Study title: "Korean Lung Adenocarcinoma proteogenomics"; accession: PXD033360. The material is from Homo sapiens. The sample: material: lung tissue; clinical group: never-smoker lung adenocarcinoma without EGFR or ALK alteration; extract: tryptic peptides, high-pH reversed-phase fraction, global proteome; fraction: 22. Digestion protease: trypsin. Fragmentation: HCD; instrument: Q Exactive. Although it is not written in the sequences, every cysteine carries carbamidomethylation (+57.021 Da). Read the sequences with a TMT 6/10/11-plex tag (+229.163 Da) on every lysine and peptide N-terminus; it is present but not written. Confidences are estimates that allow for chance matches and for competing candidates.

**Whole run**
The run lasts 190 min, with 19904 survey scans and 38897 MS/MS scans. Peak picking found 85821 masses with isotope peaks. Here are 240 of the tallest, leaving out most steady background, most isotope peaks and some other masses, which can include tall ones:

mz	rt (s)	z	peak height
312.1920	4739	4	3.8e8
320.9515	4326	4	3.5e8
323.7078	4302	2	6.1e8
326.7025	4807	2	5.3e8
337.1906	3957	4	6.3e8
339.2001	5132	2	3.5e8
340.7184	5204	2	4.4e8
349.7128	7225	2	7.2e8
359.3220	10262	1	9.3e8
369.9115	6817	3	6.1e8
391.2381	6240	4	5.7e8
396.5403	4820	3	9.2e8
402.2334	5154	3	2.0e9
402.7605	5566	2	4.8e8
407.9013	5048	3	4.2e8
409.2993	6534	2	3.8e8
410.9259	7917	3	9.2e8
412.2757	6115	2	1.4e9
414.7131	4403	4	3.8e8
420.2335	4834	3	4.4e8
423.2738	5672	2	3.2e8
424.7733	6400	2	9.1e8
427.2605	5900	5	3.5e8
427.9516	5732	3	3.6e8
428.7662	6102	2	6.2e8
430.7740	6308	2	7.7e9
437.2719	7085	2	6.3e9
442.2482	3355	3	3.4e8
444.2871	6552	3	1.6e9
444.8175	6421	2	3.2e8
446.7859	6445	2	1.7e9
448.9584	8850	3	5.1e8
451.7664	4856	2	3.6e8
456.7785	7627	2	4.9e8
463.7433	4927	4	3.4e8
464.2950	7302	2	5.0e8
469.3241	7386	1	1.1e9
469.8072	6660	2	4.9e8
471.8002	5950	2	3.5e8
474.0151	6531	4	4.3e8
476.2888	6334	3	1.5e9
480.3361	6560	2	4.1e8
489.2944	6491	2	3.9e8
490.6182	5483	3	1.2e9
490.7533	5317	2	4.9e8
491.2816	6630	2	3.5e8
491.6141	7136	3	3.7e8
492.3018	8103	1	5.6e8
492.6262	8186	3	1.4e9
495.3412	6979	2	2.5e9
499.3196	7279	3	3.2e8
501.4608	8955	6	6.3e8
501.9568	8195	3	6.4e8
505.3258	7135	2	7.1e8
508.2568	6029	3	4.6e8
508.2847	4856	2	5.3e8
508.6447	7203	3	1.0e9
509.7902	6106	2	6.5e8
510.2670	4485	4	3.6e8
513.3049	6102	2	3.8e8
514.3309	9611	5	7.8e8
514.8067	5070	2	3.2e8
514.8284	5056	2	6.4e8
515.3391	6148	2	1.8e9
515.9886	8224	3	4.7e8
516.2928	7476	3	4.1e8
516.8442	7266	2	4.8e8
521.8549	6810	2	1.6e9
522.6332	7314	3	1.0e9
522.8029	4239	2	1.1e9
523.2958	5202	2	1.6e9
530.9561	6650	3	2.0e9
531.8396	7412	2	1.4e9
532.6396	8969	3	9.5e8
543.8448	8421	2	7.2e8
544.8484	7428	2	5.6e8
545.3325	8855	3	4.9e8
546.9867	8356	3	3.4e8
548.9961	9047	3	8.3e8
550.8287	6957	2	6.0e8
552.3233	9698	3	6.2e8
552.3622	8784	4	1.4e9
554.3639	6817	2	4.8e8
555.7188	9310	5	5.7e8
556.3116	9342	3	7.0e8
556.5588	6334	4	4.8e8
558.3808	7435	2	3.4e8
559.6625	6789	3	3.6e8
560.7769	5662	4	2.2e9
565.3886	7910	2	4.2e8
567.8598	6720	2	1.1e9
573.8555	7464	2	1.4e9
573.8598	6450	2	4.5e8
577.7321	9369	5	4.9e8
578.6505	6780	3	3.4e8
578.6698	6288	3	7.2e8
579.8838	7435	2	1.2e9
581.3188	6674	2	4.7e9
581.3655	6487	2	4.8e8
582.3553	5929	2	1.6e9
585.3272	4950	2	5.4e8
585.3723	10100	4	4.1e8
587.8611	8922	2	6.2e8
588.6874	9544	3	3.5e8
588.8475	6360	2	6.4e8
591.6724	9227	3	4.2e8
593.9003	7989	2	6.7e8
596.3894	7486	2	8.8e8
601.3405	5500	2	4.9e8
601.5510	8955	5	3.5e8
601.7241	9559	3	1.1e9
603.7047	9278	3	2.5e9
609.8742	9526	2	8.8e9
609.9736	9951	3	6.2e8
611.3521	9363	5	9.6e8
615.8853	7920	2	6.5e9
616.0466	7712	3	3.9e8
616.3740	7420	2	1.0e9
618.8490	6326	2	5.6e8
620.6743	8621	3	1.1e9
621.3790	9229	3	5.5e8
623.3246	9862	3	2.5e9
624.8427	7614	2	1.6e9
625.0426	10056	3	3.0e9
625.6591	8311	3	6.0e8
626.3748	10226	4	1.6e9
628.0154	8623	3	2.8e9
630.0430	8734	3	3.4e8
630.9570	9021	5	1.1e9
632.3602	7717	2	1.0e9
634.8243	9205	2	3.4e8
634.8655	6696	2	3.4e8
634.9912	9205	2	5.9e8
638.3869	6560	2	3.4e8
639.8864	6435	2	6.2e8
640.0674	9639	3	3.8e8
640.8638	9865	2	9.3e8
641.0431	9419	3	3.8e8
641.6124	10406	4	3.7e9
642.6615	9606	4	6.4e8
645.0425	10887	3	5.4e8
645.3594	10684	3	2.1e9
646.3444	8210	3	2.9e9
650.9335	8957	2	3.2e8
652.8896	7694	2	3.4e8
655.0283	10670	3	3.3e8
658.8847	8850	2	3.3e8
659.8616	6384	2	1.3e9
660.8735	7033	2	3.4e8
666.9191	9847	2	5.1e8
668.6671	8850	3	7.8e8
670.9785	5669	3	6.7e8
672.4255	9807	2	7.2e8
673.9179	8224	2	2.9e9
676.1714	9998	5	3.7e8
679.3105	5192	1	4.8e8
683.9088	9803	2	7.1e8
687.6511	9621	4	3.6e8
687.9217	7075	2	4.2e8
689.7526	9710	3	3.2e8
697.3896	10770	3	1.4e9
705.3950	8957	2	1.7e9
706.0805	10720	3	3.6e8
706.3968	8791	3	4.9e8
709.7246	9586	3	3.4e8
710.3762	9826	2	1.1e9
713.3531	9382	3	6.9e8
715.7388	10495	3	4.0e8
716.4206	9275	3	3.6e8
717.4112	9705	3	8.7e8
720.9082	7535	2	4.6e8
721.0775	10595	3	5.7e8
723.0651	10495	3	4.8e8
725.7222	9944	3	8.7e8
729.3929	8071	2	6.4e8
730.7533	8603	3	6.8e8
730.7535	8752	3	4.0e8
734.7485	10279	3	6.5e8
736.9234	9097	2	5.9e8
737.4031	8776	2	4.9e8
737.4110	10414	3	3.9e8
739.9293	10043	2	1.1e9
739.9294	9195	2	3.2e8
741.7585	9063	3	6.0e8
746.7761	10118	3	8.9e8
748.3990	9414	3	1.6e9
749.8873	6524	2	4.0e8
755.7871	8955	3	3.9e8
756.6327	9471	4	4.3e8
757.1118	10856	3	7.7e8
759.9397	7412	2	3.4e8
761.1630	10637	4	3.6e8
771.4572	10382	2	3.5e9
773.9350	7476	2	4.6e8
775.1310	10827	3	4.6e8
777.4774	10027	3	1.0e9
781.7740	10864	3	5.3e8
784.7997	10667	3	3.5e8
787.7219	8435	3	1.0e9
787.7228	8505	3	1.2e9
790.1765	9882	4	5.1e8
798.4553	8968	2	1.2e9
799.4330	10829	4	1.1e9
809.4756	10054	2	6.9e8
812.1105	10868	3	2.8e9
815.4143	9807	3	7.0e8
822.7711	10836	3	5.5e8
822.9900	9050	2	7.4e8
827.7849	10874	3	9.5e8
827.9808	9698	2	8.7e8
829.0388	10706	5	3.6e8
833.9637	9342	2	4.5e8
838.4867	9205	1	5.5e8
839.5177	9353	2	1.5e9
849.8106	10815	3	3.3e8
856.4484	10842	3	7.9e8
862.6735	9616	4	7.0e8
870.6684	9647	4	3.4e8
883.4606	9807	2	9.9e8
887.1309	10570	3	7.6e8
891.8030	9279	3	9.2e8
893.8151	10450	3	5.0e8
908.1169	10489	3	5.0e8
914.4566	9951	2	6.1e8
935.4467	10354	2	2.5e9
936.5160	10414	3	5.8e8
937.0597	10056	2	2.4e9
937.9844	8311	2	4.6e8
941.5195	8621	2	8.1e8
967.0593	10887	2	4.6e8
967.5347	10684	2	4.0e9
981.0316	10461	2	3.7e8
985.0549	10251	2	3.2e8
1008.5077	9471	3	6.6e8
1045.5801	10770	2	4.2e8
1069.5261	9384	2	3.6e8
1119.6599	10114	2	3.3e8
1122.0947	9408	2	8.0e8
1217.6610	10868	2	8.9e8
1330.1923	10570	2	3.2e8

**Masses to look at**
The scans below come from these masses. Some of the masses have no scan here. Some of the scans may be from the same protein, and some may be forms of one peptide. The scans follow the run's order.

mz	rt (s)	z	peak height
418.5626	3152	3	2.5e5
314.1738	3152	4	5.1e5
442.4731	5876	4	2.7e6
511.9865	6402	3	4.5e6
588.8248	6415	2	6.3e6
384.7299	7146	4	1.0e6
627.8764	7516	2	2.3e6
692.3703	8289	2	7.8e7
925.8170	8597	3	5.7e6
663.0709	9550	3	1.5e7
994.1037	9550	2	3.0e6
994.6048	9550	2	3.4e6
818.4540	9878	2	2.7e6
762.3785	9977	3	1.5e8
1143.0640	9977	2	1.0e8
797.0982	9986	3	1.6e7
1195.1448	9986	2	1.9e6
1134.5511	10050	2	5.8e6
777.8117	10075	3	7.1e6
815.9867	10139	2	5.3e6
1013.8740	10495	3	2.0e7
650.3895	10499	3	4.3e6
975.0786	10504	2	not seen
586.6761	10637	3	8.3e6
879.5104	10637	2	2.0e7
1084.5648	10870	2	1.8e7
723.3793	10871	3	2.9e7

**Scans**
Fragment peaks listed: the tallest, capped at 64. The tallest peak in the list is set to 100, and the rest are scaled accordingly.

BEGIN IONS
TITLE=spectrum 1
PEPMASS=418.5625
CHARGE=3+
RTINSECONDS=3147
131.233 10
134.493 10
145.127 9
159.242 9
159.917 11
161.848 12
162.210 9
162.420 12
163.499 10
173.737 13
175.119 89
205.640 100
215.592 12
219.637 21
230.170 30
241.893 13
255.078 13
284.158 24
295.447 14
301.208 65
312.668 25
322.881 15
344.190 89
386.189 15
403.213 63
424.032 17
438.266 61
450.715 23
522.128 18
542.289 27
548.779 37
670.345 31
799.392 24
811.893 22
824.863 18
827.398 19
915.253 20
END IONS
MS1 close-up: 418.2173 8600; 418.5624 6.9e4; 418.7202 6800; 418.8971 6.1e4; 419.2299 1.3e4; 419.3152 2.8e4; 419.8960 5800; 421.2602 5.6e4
Peptide: AHEGARPMR, 98%
Source protein: Coronin-1C (CORO1C, Q9ULV4) (or a close relative)
Interpreted peaks: 344.190 = y6²⁺; 175.119 = y1; 301.208 = b1; 403.213 = y3; 438.266 = b2; 670.345 = y6-NH3; 230.170 = cleaved tag; 542.289 = y4-NH3; 312.668 = b4²⁺; 284.158 = b3²⁺; 799.392 = y7-NH3; 219.637 = b2²⁺; 386.189 = y3-NH3

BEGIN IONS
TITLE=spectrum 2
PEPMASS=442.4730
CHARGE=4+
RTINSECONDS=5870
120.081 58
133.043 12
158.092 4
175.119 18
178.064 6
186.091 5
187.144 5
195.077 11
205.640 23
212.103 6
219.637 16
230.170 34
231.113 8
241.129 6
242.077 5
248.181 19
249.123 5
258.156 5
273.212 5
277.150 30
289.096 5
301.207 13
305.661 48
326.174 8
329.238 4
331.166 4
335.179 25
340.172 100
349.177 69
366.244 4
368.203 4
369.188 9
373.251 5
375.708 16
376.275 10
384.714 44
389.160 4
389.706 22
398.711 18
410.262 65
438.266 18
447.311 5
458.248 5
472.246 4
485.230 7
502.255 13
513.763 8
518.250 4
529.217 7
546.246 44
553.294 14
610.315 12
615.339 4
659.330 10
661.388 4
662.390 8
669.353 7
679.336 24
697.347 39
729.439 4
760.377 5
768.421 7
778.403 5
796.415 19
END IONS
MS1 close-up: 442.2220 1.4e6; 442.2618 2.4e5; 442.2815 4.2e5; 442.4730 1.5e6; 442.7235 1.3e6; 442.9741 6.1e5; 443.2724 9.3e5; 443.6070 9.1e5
Peptide: AHDGSVFTLCQM[+15.9949]R, 90%
Source protein: Echinoderm microtubule-associated protein-like 4 (EML4, Q9HC35)
Interpreted peaks: 340.172 = b5-H2O²⁺; 349.177 = b5²⁺; 120.081 = immonium F; 305.661 = b4²⁺; 546.246 = y4-CH4SO; 697.347 = b5; 230.170 = cleaved tag; 277.150 = b3²⁺; 679.336 = b5-H2O; 389.706 = b6-H2O²⁺; 796.415 = b6; 398.711 = b6²⁺; 438.266 = b2; 175.119 = y1; 219.637 = b2²⁺; 553.294 = b3; 301.207 = b1; 133.043 = immonium C(cam); 610.315 = b4; 659.330 = b10²⁺; 231.113 = internal FT-H2O; 513.763 = b8-H2O²⁺; 669.353 = a5; 768.421 = a6; 778.403 = b6-H2O; 273.212 = a1; 760.377 = y6-CH4SO; 289.096 = internal CQ; 258.156 = y2-CH4SO; 249.123 = internal FT; 158.092 = y1-NH3; 472.246 = b7²⁺

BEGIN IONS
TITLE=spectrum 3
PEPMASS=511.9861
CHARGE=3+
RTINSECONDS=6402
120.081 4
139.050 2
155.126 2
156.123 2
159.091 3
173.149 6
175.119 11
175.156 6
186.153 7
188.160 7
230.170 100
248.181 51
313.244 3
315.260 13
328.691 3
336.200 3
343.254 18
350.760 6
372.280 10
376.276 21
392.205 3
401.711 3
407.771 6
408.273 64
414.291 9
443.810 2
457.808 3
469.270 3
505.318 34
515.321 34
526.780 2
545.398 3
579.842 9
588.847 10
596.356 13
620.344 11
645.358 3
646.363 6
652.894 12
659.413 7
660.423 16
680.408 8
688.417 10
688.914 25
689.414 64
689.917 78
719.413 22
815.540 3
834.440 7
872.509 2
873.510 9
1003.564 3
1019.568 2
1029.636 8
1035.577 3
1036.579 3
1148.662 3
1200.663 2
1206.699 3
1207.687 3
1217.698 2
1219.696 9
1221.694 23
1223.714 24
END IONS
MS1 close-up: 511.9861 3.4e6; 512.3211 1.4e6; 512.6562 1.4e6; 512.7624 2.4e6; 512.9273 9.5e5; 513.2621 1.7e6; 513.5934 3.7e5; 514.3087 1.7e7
Peptide: IKDVDEK, 99%
Source protein: Serine protease HTRA1 (HTRA1, Q92743)
Interpreted peaks: 230.170 = cleaved tag; 408.273 = b3²⁺; 505.318 = y2; 515.321 = b5²⁺; 719.413 = y4; 376.276 = y1; 343.254 = b1; 315.260 = a1; 596.356 = y6²⁺; 620.344 = y3; 579.842 = b6²⁺; 1029.636 = b5; 834.440 = y5; 350.760 = b2²⁺; 457.808 = b4²⁺; 815.540 = b3

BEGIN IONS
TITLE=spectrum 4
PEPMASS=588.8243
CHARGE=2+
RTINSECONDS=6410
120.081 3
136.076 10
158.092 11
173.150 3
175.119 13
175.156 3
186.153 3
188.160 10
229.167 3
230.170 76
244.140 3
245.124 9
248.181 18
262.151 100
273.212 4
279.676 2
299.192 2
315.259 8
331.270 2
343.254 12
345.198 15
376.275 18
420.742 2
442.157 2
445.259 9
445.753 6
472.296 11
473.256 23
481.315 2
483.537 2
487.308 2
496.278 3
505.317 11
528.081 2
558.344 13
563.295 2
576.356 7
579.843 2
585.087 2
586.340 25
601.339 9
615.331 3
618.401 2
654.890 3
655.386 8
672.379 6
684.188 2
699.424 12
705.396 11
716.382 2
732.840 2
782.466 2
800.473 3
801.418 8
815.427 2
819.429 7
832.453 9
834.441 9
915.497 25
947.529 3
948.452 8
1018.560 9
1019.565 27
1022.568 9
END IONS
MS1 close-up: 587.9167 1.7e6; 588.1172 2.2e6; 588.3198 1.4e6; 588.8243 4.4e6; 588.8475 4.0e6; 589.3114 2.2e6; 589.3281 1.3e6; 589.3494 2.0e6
Peptide: DQILTDSR, 99%
Source protein: WASH complex subunit 5 (WASHC5, Q12768)
Interpreted peaks: 262.151 = y2; 230.170 = cleaved tag; 915.497 = b6; 586.340 = b3; 473.256 = b2; 345.198 = b1; 175.119 = y1; 558.344 = a3; 699.424 = b4; 158.092 = y1-NH3; 832.453 = y7; 245.124 = y2-NH3; 445.259 = a2; 244.140 = y2-H2O; 800.473 = b5; 782.466 = b5-H2O; 815.427 = y7-NH3

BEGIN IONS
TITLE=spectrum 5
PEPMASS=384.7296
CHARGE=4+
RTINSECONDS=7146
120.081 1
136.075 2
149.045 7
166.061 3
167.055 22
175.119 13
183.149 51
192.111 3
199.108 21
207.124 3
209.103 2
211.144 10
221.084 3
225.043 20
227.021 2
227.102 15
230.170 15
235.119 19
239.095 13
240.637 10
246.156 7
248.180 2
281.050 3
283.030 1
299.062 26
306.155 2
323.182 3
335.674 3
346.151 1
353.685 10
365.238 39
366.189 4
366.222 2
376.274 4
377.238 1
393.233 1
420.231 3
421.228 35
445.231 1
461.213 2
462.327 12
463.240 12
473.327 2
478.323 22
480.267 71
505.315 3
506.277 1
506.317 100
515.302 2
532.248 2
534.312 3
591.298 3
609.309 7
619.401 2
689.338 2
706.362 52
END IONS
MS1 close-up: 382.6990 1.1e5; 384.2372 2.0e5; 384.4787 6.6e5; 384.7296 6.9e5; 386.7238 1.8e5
Peptide: IYIPLPEPHAR with an M+1 precursor, 99%
Source protein: Vacuolar protein sorting-associated protein 4B (VPS4B, O75351)
Interpreted peaks: 506.317 = b2; 480.267 = y4; 706.362 = y6; 183.149 = internal IP-CO; 478.323 = a2; 199.108 = internal PE-CO; 235.119 = internal PH; 230.170 = cleaved tag; 227.102 = internal PE; 175.119 = y1; 463.240 = y4-NH3; 240.637 = y4²⁺; 211.144 = internal IP; 353.685 = y6²⁺; 609.309 = y5; 246.156 = y2; 366.189 = y3-NH3; 591.298 = y5-H2O; 192.111 = y3²⁺; 207.124 = internal PH-CO; 136.075 = immonium Y; 306.155 = internal PHA; 689.338 = y6-NH3; 209.103 = internal HA; 461.213 = internal PEPH; 532.248 = internal PEPHA; 619.401 = b3

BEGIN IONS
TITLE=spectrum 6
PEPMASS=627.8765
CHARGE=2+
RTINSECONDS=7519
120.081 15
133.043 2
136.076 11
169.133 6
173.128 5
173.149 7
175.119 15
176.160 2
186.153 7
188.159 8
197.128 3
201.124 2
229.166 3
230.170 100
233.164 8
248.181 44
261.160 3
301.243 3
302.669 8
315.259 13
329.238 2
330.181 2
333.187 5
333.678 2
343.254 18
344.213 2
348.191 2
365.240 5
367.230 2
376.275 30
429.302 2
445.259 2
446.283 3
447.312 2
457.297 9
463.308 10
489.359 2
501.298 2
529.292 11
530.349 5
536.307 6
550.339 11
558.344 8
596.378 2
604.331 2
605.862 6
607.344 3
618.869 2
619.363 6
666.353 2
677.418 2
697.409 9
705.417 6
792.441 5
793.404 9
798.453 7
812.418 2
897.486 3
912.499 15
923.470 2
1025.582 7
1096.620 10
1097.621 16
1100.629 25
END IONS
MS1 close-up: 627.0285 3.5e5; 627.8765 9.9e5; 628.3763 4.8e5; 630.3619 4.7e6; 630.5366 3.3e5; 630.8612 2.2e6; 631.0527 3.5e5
Peptide: LNTFSSK, 99%
Source protein: Coronin-1C (CORO1C, Q9ULV4) (or a close relative)
Interpreted peaks: 230.170 = cleaved tag; 376.275 = y1; 343.254 = b1; 912.499 = y6; 120.081 = immonium F; 315.259 = a1; 550.339 = y3; 463.308 = y2; 457.297 = b2; 697.409 = y4; 558.344 = b3; 798.453 = y5; 705.417 = b4; 619.363 = prec-NH3²⁺; 530.349 = a3; 792.441 = b5; 446.283 = y2-NH3; 429.302 = a2; 618.869 = prec-H2O²⁺; 677.418 = a4

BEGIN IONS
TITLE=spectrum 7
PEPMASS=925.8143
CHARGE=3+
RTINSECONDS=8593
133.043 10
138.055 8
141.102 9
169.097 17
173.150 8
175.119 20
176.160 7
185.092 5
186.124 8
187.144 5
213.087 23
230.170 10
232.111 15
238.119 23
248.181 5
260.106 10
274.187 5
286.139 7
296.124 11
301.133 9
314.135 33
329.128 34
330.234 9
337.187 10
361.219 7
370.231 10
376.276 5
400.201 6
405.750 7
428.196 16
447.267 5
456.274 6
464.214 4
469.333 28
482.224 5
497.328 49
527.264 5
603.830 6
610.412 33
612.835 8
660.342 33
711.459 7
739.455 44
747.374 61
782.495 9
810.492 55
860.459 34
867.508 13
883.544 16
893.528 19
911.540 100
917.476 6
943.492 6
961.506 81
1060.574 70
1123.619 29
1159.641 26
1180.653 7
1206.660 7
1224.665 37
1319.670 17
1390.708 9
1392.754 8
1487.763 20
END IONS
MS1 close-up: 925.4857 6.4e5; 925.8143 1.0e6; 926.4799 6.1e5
Peptide: M[+15.9949]ALLEATPDTPACVVTLSGNQSVR, 95%
Source protein: ATP-dependent 6-phosphofructokinase, liver type (PFKL, P17858)
Interpreted peaks: 911.540 = b7-CH4SO; 961.506 = y9; 1060.574 = y10; 747.374 = y7; 810.492 = b6-CH4SO; 497.328 = b3-CH4SO; 739.455 = b5-CH4SO; 1224.665 = b10-CH4SO; 860.459 = y8; 329.128 = internal PAC; 314.135 = internal TPD; 610.412 = b4-CH4SO; 660.342 = y6; 1123.619 = b9-CH4SO; 1159.641 = y11; 175.119 = y1; 1487.763 = y14; 1319.670 = y12; 428.196 = internal PACV; 296.124 = internal TPD-H2O; 230.170 = cleaved tag; 133.043 = immonium C(cam); 1390.708 = y13; 1392.754 = b12-CH4SO; 361.219 = y3; 943.492 = y9-H2O; 482.224 = internal PDTPA; 527.264 = internal PACVV; 274.187 = y2

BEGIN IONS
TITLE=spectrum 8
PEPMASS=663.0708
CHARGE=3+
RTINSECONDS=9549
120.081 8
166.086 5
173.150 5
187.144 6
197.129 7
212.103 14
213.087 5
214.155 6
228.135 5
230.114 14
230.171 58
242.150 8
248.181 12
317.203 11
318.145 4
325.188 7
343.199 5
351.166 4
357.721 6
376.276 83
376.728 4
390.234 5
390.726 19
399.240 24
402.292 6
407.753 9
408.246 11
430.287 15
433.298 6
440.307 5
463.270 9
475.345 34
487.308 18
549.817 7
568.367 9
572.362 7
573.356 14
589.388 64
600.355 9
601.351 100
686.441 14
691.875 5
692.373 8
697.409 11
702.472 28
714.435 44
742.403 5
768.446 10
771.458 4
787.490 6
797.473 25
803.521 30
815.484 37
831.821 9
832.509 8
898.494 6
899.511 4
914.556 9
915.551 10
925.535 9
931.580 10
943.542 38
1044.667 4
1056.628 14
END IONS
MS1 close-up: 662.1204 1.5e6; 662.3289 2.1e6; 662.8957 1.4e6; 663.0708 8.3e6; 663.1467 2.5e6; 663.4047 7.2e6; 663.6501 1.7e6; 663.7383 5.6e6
Peptide: SIGNLTQLQTLNVK, 99%
Source protein: E3 ubiquitin-protein ligase LRSAM1 (LRSAM1, Q6UWE0)
Interpreted peaks: 601.351 = b4; 376.276 = y1; 589.388 = y3; 230.171 = cleaved tag; 714.435 = b5; 943.542 = b7; 815.484 = b6; 475.345 = y2; 803.521 = y5; 702.472 = y4; 797.473 = b6-H2O; 487.308 = b3; 430.287 = b2; 212.103 = internal TQ-H2O; 1056.628 = b8; 230.114 = internal TQ; 686.441 = a5; 573.356 = a4; 697.409 = b5-NH3; 317.203 = b1; 931.580 = y6; 915.551 = a7; 925.535 = b7-H2O; 914.556 = y6-NH3; 242.150 = internal QL; 572.362 = y3-NH3; 325.188 = internal LTQ-H2O; 787.490 = a6; 402.292 = a2; 214.155 = internal QL-CO; 228.135 = internal NL; 343.199 = internal LTQ; 1044.667 = y7

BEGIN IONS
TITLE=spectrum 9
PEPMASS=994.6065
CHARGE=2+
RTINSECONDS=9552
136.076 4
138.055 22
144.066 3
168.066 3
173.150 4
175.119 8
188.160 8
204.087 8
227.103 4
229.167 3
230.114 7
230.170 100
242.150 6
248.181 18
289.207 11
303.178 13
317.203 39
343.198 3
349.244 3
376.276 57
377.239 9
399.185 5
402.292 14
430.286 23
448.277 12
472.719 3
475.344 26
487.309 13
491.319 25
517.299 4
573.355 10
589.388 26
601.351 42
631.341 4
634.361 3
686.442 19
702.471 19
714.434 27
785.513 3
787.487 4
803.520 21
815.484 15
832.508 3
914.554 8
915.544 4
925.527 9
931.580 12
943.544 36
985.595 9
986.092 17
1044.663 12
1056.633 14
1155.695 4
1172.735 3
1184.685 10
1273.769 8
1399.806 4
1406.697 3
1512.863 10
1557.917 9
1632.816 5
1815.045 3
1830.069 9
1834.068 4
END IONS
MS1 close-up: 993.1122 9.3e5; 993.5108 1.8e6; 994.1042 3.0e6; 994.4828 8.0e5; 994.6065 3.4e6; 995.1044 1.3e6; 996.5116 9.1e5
Peptide: SIGNLTQLQTLNVK with an M+1 precursor, 99%
Source protein: E3 ubiquitin-protein ligase LRSAM1 (LRSAM1, Q6UWE0)
Interpreted peaks: 230.170 = cleaved tag; 376.276 = y1; 601.351 = b4; 317.203 = b1; 943.544 = b7; 714.434 = b5; 589.388 = y3; 475.344 = y2; 430.286 = b2; 803.520 = y5; 686.442 = a5; 702.471 = y4; 986.092 = prec-NH3²⁺ 13C; 815.484 = b6; 1056.633 = b8; 402.292 = a2; 487.309 = b3; 931.580 = y6; 1044.663 = y7; 289.207 = a1; 1184.685 = b9; 573.355 = a4; 1512.863 = b12; 925.527 = b7-H2O; 985.595 = prec-NH3²⁺; 1557.917 = y12; 1273.769 = y9; 914.554 = y6-NH3; 230.114 = internal TQ; 242.150 = internal QL; 915.544 = a7; 1155.695 = y8-NH3; 787.487 = a6; 785.513 = y5-H2O; 343.198 = internal LTQ

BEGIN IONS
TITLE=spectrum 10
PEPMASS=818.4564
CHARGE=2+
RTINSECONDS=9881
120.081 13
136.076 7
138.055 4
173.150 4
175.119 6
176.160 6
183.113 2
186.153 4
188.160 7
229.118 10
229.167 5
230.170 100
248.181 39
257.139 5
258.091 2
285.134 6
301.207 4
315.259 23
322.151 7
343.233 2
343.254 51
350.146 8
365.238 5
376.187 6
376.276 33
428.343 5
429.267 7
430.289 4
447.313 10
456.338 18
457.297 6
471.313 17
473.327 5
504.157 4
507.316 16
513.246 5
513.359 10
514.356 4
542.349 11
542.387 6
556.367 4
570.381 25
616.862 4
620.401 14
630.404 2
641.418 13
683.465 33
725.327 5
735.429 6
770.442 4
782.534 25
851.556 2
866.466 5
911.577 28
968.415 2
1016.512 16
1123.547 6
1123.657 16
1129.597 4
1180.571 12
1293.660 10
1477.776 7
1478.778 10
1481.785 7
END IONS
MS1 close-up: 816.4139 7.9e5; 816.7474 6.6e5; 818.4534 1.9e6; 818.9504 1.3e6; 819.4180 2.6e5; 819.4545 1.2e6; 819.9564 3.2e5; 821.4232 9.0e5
Peptide: LLGPCMDIMK, 99%
Source protein: cAMP-dependent protein kinase type II-alpha regulatory subunit (PRKAR2A, P13861)
Interpreted peaks: 230.170 = cleaved tag; 343.254 = b1; 376.276 = y1; 315.259 = a1; 456.338 = b2; 507.316 = y2; 1016.512 = b7; 620.401 = y3; 1180.571 = y8; 1293.660 = y9; 513.359 = b3; 1123.547 = y7; 735.429 = y4; 428.343 = a2; 866.466 = y5; 770.442 = b5; 1129.597 = b8; 504.157 = internal PCMD

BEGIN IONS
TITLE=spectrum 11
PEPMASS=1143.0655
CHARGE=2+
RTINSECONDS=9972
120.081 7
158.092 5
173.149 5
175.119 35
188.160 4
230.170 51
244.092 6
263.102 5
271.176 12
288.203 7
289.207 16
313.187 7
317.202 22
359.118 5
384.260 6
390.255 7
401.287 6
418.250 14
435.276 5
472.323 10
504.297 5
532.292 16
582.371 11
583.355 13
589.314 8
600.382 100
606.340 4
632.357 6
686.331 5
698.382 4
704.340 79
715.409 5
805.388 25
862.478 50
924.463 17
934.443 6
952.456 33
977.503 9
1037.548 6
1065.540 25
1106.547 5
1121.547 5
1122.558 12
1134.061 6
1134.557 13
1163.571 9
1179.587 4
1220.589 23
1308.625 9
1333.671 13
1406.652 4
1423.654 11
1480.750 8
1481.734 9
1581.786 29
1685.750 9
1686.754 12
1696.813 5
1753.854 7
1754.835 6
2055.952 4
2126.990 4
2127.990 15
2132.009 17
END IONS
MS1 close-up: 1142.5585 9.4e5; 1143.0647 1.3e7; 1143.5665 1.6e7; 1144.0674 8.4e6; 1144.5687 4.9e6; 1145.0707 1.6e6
Peptide: STNGDTFLGGEDFDQALLR, 99%
Source protein: Stress-70 protein, mitochondrial (HSPA9, P38646)
Interpreted peaks: 600.382 = y5; 704.340 = b5; 230.170 = cleaved tag; 862.478 = y7; 175.119 = y1; 952.456 = b7; 1581.786 = y14; 805.388 = b6; 1065.540 = b8; 1220.589 = y11; 317.202 = b1; 924.463 = a7; 532.292 = b3; 289.207 = a1; 418.250 = b2; 1333.671 = y12; 583.355 = y5-NH3; 1134.557 = prec-NH3²⁺; 1686.754 = b14 13C; 1122.558 = b9; 271.176 = y2-NH3; 1423.654 = b12; 472.323 = y4; 1163.571 = y10; 977.503 = y8; 1685.750 = b14; 1308.625 = b11; 589.314 = b4; 1480.750 = y13; 390.255 = a2; 120.081 = immonium F; 313.187 = internal QAL; 288.203 = y2; 934.443 = y17²⁺; 384.260 = y3-NH3; 1134.061 = prec-H2O²⁺; 1037.548 = a8; 244.092 = internal DQ; 401.287 = y3; 715.409 = y6; 504.297 = a3; 263.102 = internal DF; 158.092 = y1-NH3; 1696.813 = y15; 1106.547 = y9; 686.331 = b5-H2O; 359.118 = internal GGED; 698.382 = y6-NH3; 1179.587 = b10

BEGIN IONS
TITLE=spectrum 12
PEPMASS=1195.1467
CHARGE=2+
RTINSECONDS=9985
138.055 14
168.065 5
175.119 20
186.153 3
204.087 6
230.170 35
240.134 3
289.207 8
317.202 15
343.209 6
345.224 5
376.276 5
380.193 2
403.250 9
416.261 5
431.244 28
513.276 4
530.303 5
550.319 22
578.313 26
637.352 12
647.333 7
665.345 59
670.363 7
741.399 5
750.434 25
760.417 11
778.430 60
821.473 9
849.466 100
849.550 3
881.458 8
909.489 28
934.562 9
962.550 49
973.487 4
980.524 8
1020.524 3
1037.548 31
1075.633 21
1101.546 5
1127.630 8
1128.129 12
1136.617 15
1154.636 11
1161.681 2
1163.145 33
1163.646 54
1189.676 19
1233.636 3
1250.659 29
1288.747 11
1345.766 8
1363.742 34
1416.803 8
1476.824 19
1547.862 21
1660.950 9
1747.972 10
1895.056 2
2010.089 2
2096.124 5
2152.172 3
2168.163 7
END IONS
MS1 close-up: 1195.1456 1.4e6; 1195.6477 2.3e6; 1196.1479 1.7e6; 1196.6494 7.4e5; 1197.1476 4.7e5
Peptide: SNFSLAILNVGAPAAGM[+15.9949]NAAVR, 99%
Source protein: ATP-dependent 6-phosphofructokinase, liver type (PFKL, P17858)
Interpreted peaks: 849.466 = b6; 778.430 = b5; 665.345 = b4; 1163.646 = prec-CH4SO²⁺ 13C; 962.550 = b7; 230.170 = cleaved tag; 1363.742 = y15-CH4SO; 1163.145 = prec-CH4SO²⁺; 1037.548 = y12-CH4SO; 1250.659 = y14-CH4SO; 909.489 = y10-CH4SO; 431.244 = b2; 578.313 = b3; 750.434 = a5; 550.319 = a3; 1075.633 = b8; 1547.862 = y17-CH4SO; 175.119 = y1; 1189.676 = b9; 1476.824 = y16-CH4SO; 317.202 = b1; 1136.617 = y13-CH4SO; 637.352 = a4; 1288.747 = b10; 760.417 = b5-H2O; 1747.972 = y19-CH4SO; 403.250 = a2; 1660.950 = y18-CH4SO; 821.473 = a6; 1345.766 = b11; 980.524 = y11-CH4SO; 289.207 = a1; 1416.803 = b12; 647.333 = b4-H2O; 670.363 = y7-CH4SO; 741.399 = y8-CH4SO; 416.261 = y4; 1101.546 = y12; 530.303 = y5; 345.224 = y3; 973.487 = y10; 513.276 = y5-NH3; 240.134 = internal APA; 1161.681 = a9; 1895.056 = y20-CH4SO

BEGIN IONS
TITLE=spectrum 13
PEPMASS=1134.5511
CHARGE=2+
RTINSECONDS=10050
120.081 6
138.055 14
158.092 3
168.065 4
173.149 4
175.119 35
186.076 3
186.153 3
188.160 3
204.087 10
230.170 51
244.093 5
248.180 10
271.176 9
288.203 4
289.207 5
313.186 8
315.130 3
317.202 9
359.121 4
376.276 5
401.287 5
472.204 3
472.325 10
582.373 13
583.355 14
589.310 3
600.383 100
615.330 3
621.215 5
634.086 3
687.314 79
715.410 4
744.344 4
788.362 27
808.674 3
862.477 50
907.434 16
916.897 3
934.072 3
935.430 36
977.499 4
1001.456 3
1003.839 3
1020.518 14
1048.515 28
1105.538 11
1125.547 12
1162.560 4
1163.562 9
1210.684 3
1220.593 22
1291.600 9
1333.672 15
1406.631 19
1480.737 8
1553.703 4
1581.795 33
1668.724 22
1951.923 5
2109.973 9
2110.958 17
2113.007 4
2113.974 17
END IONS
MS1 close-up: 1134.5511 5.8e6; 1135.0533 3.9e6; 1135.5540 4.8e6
Relative to scan 11, the neutral mass is about 17.03 Da lighter. Recurring here: scan 11's y6, y7, y8, y10, y11, y12, y13 and y14. Moved by the same mass: scan 11's b5 to 687.314, b6 to 788.362, b7 to 935.430, b8 to 1048.515, b9 to 1105.538.
Peptide: STN[-17.0265]GDTFLGGEDFDQALLR, 60% or none of these, 40%
Source protein: Stress-70 protein, mitochondrial (HSPA9, P38646), if the peptide is right
Interpreted peaks: 600.383 = y5; 687.314 = b5; 230.170 = cleaved tag; 862.477 = y7; 935.430 = b7; 175.119 = y1; 1581.795 = y14; 1048.515 = b8; 788.362 = b6; 1220.593 = y11; 1668.724 = b14; 1406.631 = b12; 907.434 = a7; 1333.672 = y12; 1020.518 = a8; 583.355 = y5-NH3; 1125.547 = prec-H2O²⁺; 1105.538 = b9; 472.325 = y4; 317.202 = b1; 1163.562 = y10; 1291.600 = b11; 271.176 = y2-NH3; 313.186 = internal QAL; 1480.737 = y13; 120.081 = immonium F; 244.093 = internal DQ; 289.207 = a1; 401.287 = y3; 977.499 = y8; 1553.703 = b13; 715.410 = y6; 1162.560 = b10; 359.121 = internal GGED; 288.203 = y2; 158.092 = y1-NH3; 315.130 = internal DQA

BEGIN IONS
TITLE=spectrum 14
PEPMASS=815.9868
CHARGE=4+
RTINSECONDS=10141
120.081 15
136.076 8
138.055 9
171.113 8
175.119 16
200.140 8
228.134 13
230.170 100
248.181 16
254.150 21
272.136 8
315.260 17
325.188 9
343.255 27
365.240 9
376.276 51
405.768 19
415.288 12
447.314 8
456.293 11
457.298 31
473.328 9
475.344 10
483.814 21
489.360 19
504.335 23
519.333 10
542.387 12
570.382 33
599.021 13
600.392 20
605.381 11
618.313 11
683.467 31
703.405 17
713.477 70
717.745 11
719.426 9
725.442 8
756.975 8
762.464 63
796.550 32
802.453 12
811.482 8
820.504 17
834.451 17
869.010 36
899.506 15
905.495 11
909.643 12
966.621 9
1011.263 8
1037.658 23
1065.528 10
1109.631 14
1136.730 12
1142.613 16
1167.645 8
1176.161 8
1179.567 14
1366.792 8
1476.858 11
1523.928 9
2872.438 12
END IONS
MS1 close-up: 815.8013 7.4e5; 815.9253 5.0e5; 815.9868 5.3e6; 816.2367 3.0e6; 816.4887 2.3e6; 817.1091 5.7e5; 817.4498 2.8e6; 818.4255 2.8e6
Peptide: LNIIIIAEGAIDRN[+0.9840]GKPISSSYVK with an M+1 precursor, 90%
Source protein: ATP-dependent 6-phosphofructokinase, liver type (PFKL, P17858)
Interpreted peaks: 230.170 = cleaved tag; 762.464 = y10²⁺; 376.276 = y1; 869.010 = b14²⁺; 570.382 = b3; 796.550 = b5; 683.467 = b4; 457.298 = b2; 343.255 = b1; 315.260 = a1; 899.506 = y6; 599.021 = y12³⁺; 542.387 = a3; 717.745 = y16³⁺; 475.344 = y2; 1523.928 = y10; 136.076 = immonium Y; 725.442 = y4; 1176.161 = y18²⁺; 1167.645 = y18-NH3²⁺

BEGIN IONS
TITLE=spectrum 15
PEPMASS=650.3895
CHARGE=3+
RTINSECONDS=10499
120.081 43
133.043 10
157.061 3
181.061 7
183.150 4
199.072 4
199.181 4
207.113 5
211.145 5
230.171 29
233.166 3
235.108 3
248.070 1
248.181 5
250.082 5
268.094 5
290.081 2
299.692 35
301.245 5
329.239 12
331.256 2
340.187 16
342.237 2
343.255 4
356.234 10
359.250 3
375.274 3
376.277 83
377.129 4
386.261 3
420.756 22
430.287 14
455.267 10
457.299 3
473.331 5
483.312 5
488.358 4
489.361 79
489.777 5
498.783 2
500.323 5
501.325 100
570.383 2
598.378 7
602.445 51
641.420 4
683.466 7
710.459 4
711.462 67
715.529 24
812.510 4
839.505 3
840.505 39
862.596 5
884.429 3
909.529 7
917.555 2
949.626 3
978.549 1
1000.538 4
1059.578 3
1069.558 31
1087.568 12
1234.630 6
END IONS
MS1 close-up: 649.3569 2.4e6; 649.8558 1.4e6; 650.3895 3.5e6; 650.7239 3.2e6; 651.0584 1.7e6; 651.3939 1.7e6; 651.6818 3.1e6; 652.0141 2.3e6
Peptide: VTAPLECSFLLLK, 99%
Source protein: Zinc finger TRAF-type-containing protein 1 (ZFTRAF1, P0DTL6)
Interpreted peaks: 501.325 = b3; 376.277 = y1; 489.361 = y2; 711.462 = b5; 602.445 = y3; 120.081 = immonium F; 840.505 = b6; 1069.558 = b8-H2O; 230.171 = cleaved tag; 715.529 = y4; 340.187 = internal PLE; 430.287 = b2; 329.239 = b1; 1087.568 = b8; 133.043 = immonium C(cam); 683.466 = a5; 598.378 = b4; 1234.630 = b9; 862.596 = y5; 473.331 = a3; 211.145 = internal PL; 301.245 = a1; 207.113 = internal SF-CO; 483.312 = b3-H2O; 183.150 = internal PL-CO; 812.510 = a6; 1000.538 = b7; 949.626 = y6; 235.108 = internal SF; 359.250 = y1-NH3; 1059.578 = a8; 570.383 = a4; 290.081 = internal EC; 248.070 = internal CS

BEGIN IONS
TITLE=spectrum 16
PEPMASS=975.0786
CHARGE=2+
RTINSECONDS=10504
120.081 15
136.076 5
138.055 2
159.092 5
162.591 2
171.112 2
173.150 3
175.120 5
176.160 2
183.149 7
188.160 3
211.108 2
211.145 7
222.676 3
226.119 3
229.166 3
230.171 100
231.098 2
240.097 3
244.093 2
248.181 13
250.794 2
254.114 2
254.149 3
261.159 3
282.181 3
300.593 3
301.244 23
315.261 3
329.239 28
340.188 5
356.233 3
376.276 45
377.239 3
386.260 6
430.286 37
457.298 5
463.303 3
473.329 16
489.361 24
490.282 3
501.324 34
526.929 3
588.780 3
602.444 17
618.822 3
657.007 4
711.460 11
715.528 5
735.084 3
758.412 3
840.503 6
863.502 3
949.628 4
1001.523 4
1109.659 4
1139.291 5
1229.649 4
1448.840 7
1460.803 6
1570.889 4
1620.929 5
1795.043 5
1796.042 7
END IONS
Same neutral mass as scan 15, in a different charge state and at about the same time. Shared peaks include that scan's b3, b5, b6, y1, y2, y3, y4 and y6.
Peptide: VTAPLECSFLLLK, 99%
Source protein: Zinc finger TRAF-type-containing protein 1 (ZFTRAF1, P0DTL6)
Interpreted peaks: 230.171 = cleaved tag; 376.276 = y1; 430.286 = b2; 501.324 = b3; 329.239 = b1; 489.361 = y2; 301.244 = a1; 602.444 = y3; 473.329 = a3; 120.081 = immonium F; 711.460 = b5; 183.149 = internal PL-CO; 211.145 = internal PL; 1448.840 = y10; 840.503 = b6; 1460.803 = b11; 715.528 = y4; 340.188 = internal PLE; 1620.929 = y12; 949.628 = y6; 1109.659 = y7; 261.159 = internal FL; 282.181 = internal APL

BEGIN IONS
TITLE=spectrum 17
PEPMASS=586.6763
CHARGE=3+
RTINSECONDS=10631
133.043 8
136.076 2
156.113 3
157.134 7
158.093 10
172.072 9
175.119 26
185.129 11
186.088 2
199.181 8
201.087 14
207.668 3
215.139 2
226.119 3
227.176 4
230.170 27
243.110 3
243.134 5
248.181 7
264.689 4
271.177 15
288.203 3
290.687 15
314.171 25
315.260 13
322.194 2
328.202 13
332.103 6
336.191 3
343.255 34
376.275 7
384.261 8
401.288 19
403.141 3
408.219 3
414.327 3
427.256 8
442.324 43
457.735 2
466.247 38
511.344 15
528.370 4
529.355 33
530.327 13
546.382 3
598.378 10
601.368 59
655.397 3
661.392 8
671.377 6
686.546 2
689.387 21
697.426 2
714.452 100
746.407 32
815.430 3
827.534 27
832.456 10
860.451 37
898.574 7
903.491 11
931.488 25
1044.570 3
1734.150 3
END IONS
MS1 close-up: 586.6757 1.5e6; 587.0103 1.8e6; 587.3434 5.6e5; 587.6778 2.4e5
Peptide: IVSCGNAIIAELLR, 99%
Source protein: WASH complex subunit 5 (WASHC5, Q12768)
Interpreted peaks: 714.452 = y6; 601.368 = y5; 442.324 = b2; 860.451 = b6; 343.255 = b1; 529.355 = b3; 746.407 = b5; 827.534 = y7; 230.170 = cleaved tag; 175.119 = y1; 931.488 = b7; 314.171 = internal IAE; 689.387 = b4; 401.288 = y3; 271.177 = y2-NH3; 511.344 = b3-H2O; 201.087 = internal AE; 315.260 = a1; 530.327 = y4; 903.491 = a7; 185.129 = internal AI; 158.093 = y1-NH3; 832.456 = a6; 172.072 = internal GN; 133.043 = immonium C(cam); 427.256 = internal IIAE; 384.261 = y3-NH3; 661.392 = a4; 199.181 = internal II-CO; 157.134 = internal AI-CO; 898.574 = y8; 671.377 = b4-H2O; 332.103 = internal CGN; 243.134 = internal EL; 227.176 = internal II; 288.203 = y2; 414.327 = a2; 243.110 = internal GNA; 403.141 = internal CGNA; 1044.570 = b8; 215.139 = internal EL-CO; 186.088 = internal NA; 697.426 = y6-NH3

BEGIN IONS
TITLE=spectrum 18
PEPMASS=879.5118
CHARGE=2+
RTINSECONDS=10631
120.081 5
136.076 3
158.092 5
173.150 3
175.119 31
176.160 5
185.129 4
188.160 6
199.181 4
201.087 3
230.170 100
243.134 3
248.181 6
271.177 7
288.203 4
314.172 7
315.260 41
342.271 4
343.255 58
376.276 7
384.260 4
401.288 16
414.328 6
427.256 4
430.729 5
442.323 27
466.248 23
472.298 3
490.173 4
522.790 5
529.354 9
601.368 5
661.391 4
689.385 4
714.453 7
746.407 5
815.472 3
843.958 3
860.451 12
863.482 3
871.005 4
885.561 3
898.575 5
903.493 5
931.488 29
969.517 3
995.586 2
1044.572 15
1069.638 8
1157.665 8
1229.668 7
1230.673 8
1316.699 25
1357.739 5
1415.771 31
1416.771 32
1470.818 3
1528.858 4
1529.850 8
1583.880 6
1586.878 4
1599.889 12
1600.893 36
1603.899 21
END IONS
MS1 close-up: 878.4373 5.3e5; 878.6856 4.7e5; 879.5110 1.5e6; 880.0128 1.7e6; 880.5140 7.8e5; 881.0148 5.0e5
Same neutral mass as scan 17, in a different charge state and at about the same time. Shared peaks include scan 17's b7, b8, y1, y2, y3, y5, y6 and y8.
Peptide: IVSCGNAIIAELLR, 99%
Source protein: WASH complex subunit 5 (WASHC5, Q12768)
Interpreted peaks: 230.170 = cleaved tag; 343.255 = b1; 315.260 = a1; 1416.771 = y13 13C; 1415.771 = y13; 175.119 = y1; 931.488 = b7; 442.323 = b2; 1316.699 = y12; 401.288 = y3; 1044.572 = b8; 860.451 = b6; 529.354 = b3; 1069.638 = y10; 1230.673 = y11 13C; 1157.665 = b9; 1229.668 = y11; 271.177 = y2-NH3; 714.453 = y6; 314.172 = internal IAE; 414.328 = a2; 601.368 = y5; 1357.739 = b11; 158.092 = y1-NH3; 746.407 = b5; 898.575 = y8; 903.493 = a7; 689.385 = b4; 871.005 = prec-NH3²⁺; 427.256 = internal IIAE; 288.203 = y2; 661.391 = a4; 384.260 = y3-NH3; 185.129 = internal AI; 243.134 = internal EL; 201.087 = internal AE; 1470.818 = b12; 995.586 = y9-NH3

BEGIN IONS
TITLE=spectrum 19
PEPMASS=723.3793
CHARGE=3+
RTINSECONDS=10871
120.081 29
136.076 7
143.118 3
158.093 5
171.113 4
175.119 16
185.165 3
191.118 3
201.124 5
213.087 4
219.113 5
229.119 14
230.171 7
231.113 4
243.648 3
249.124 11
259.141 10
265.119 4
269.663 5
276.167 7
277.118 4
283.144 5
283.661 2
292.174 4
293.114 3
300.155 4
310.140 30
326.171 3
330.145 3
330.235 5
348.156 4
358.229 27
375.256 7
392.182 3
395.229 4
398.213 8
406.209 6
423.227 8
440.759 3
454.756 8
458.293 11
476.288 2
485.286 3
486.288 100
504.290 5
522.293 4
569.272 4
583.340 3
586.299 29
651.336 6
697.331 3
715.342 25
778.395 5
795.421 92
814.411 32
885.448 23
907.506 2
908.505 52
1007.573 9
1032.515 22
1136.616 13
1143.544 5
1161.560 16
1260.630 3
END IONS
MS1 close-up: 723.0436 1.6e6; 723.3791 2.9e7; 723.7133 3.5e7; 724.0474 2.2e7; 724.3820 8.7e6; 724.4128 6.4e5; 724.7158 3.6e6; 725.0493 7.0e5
Peptide: QQPPDLVEFAVEYFTR, 99%
Source protein: cAMP-dependent protein kinase type II-alpha regulatory subunit (PRKAR2A, P13861)
Interpreted peaks: 486.288 = b2; 795.421 = b5; 908.505 = b6; 814.411 = y6; 310.140 = internal PPD; 120.081 = immonium F; 586.299 = y4; 358.229 = b1; 715.342 = y5; 885.448 = y7; 1032.515 = y8; 1161.560 = y9; 175.119 = y1; 229.119 = internal DL; 1136.616 = b8; 249.124 = internal FT; 458.293 = a2; 259.141 = y2-NH3; 1007.573 = b7; 423.227 = internal PPDL; 276.167 = y2; 136.076 = immonium Y; 230.171 = cleaved tag; 651.336 = internal PPDLVE; 406.209 = y3-NH3; 219.113 = internal FA; 158.093 = y1-NH3; 330.235 = a1; 201.124 = internal DL-CO; 778.395 = b5-NH3; 1143.544 = y9-H2O; 277.118 = internal EF; 265.119 = internal EY-CO; 522.293 = internal PPDLV; 231.113 = internal FT-H2O; 171.113 = internal AV; 300.155 = internal AVE; 213.087 = internal PD; 569.272 = y4-NH3; 348.156 = internal EFA; 1260.630 = y10; 583.340 = b3; 392.182 = internal VEY; 143.118 = internal AV-CO; 191.118 = internal FA-CO; 697.331 = y5-H2O; 293.114 = internal EY; 330.145 = internal EFA-H2O; 326.171 = internal PDL

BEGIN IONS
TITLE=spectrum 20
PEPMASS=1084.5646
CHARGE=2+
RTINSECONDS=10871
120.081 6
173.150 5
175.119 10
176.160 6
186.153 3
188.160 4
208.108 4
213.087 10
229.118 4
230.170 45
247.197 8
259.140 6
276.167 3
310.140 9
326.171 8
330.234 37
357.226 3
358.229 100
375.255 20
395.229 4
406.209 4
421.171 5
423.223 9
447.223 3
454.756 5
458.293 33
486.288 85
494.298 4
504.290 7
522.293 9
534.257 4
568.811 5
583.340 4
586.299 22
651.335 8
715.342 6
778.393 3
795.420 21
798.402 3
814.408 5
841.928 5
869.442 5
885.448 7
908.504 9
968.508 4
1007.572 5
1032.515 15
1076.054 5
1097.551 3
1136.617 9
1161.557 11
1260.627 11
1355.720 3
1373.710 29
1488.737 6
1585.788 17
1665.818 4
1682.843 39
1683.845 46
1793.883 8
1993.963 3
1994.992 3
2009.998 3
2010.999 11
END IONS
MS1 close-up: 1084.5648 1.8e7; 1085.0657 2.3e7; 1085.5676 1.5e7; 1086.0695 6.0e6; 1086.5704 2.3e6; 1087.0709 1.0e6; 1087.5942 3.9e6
Same neutral mass as scan 19, in a different charge state and at about the same time. The peaks in common include scan 19's y2, y4, y5, y6, y7, y8, y9 and y10.
Peptide: QQPPDLVEFAVEYFTR, 99%
Source protein: cAMP-dependent protein kinase type II-alpha regulatory subunit (PRKAR2A, P13861)
Interpreted peaks: 358.229 = b1; 486.288 = b2; 1683.845 = y14 13C; 230.170 = cleaved tag; 1682.843 = y14; 330.234 = a1; 458.293 = a2; 1373.710 = y11; 586.299 = y4; 795.420 = b5; 1585.788 = y13; 1032.515 = y8; 1260.627 = y10; 1161.557 = y9; 213.087 = internal PD; 175.119 = y1; 310.140 = internal PPD; 908.504 = b6; 1136.617 = b8; 423.223 = internal PPDL; 522.293 = internal PPDLV; 1793.883 = y15-NH3; 651.335 = internal PPDLVE; 326.171 = internal PDL; 885.448 = y7; 259.140 = y2-NH3; 1488.737 = y12; 120.081 = immonium F; 715.342 = y5; 1076.054 = prec-NH3²⁺; 841.928 = y14²⁺; 814.408 = y6; 1007.572 = b7; 1665.818 = y14-NH3; 583.340 = b3; 229.118 = internal DL; 406.209 = y3-NH3; 276.167 = y2; 778.393 = b5-NH3; 447.223 = internal VEFA

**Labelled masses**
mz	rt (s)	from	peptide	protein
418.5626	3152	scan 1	AHEGARPMR	CORO1C (or a close relative)
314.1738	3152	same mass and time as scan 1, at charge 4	AHEGARPMR	CORO1C (or a close relative)
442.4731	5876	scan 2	AHDGSVFTLCQM[+15.9949]R	EML4
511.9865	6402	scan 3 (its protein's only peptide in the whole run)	IKDVDEK	HTRA1 (rests on one peptide)
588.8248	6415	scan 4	DQILTDSR	WASHC5
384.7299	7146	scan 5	IYIPLPEPHAR with an M+1 precursor	VPS4B
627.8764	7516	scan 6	LNTFSSK	CORO1C (or a close relative)
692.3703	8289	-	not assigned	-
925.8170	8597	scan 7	M[+15.9949]ALLEATPDTPACVVTLSGNQSVR	PFKL
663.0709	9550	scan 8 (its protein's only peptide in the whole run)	SIGNLTQLQTLNVK	LRSAM1 (rests on one peptide)
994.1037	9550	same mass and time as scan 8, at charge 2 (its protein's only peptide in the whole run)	SIGNLTQLQTLNVK	LRSAM1 (rests on one peptide)
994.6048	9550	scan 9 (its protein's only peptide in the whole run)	SIGNLTQLQTLNVK with an M+1 precursor	LRSAM1 (rests on one peptide)
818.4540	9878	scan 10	LLGPCMDIMK	PRKAR2A
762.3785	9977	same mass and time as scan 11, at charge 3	STNGDTFLGGEDFDQALLR	HSPA9
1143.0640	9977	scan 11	STNGDTFLGGEDFDQALLR	HSPA9
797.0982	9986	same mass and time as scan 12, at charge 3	SNFSLAILNVGAPAAGM[+15.9949]NAAVR	PFKL
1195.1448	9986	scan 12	SNFSLAILNVGAPAAGM[+15.9949]NAAVR	PFKL
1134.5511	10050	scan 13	STN[-17.0265]GDTFLGGEDFDQALLR (uncertain)	HSPA9, if the peptide is right
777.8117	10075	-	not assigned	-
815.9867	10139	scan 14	LNIIIIAEGAIDRN[+0.9840]GKPISSSYVK with an M+1 precursor	PFKL
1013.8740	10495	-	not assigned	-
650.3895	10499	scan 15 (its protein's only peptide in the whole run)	VTAPLECSFLLLK	ZFTRAF1 (rests on one peptide)
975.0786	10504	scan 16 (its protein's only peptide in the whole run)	VTAPLECSFLLLK	ZFTRAF1 (rests on one peptide)
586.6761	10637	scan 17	IVSCGNAIIAELLR	WASHC5
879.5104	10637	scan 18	IVSCGNAIIAELLR	WASHC5
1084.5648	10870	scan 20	QQPPDLVEFAVEYFTR	PRKAR2A
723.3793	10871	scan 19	QQPPDLVEFAVEYFTR	PRKAR2A

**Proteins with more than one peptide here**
- Scans 1 and 6: 2 peptides of Coronin-1C (CORO1C, Q9ULV4). These scans cover residues 215-223 and 305-311 of its 474 residues. Each could also come from a close relative.
- Scans 4, 17 and 18: 2 peptides of WASH complex subunit 5 (WASHC5, Q12768). These scans cover residues 18-31 and 397-404 of its 1159 residues.
- Scans 7, 12 and 14: 3 peptides of ATP-dependent 6-phosphofructokinase, liver type (PFKL, P17858). These scans cover residues 257-280, 322-345 and 398-419 of its 780 residues.
- Scans 10, 19 and 20: 2 peptides of cAMP-dependent protein kinase type II-alpha regulatory subunit (PRKAR2A, P13861). These scans cover residues 24-39 and 370-379 of its 404 residues.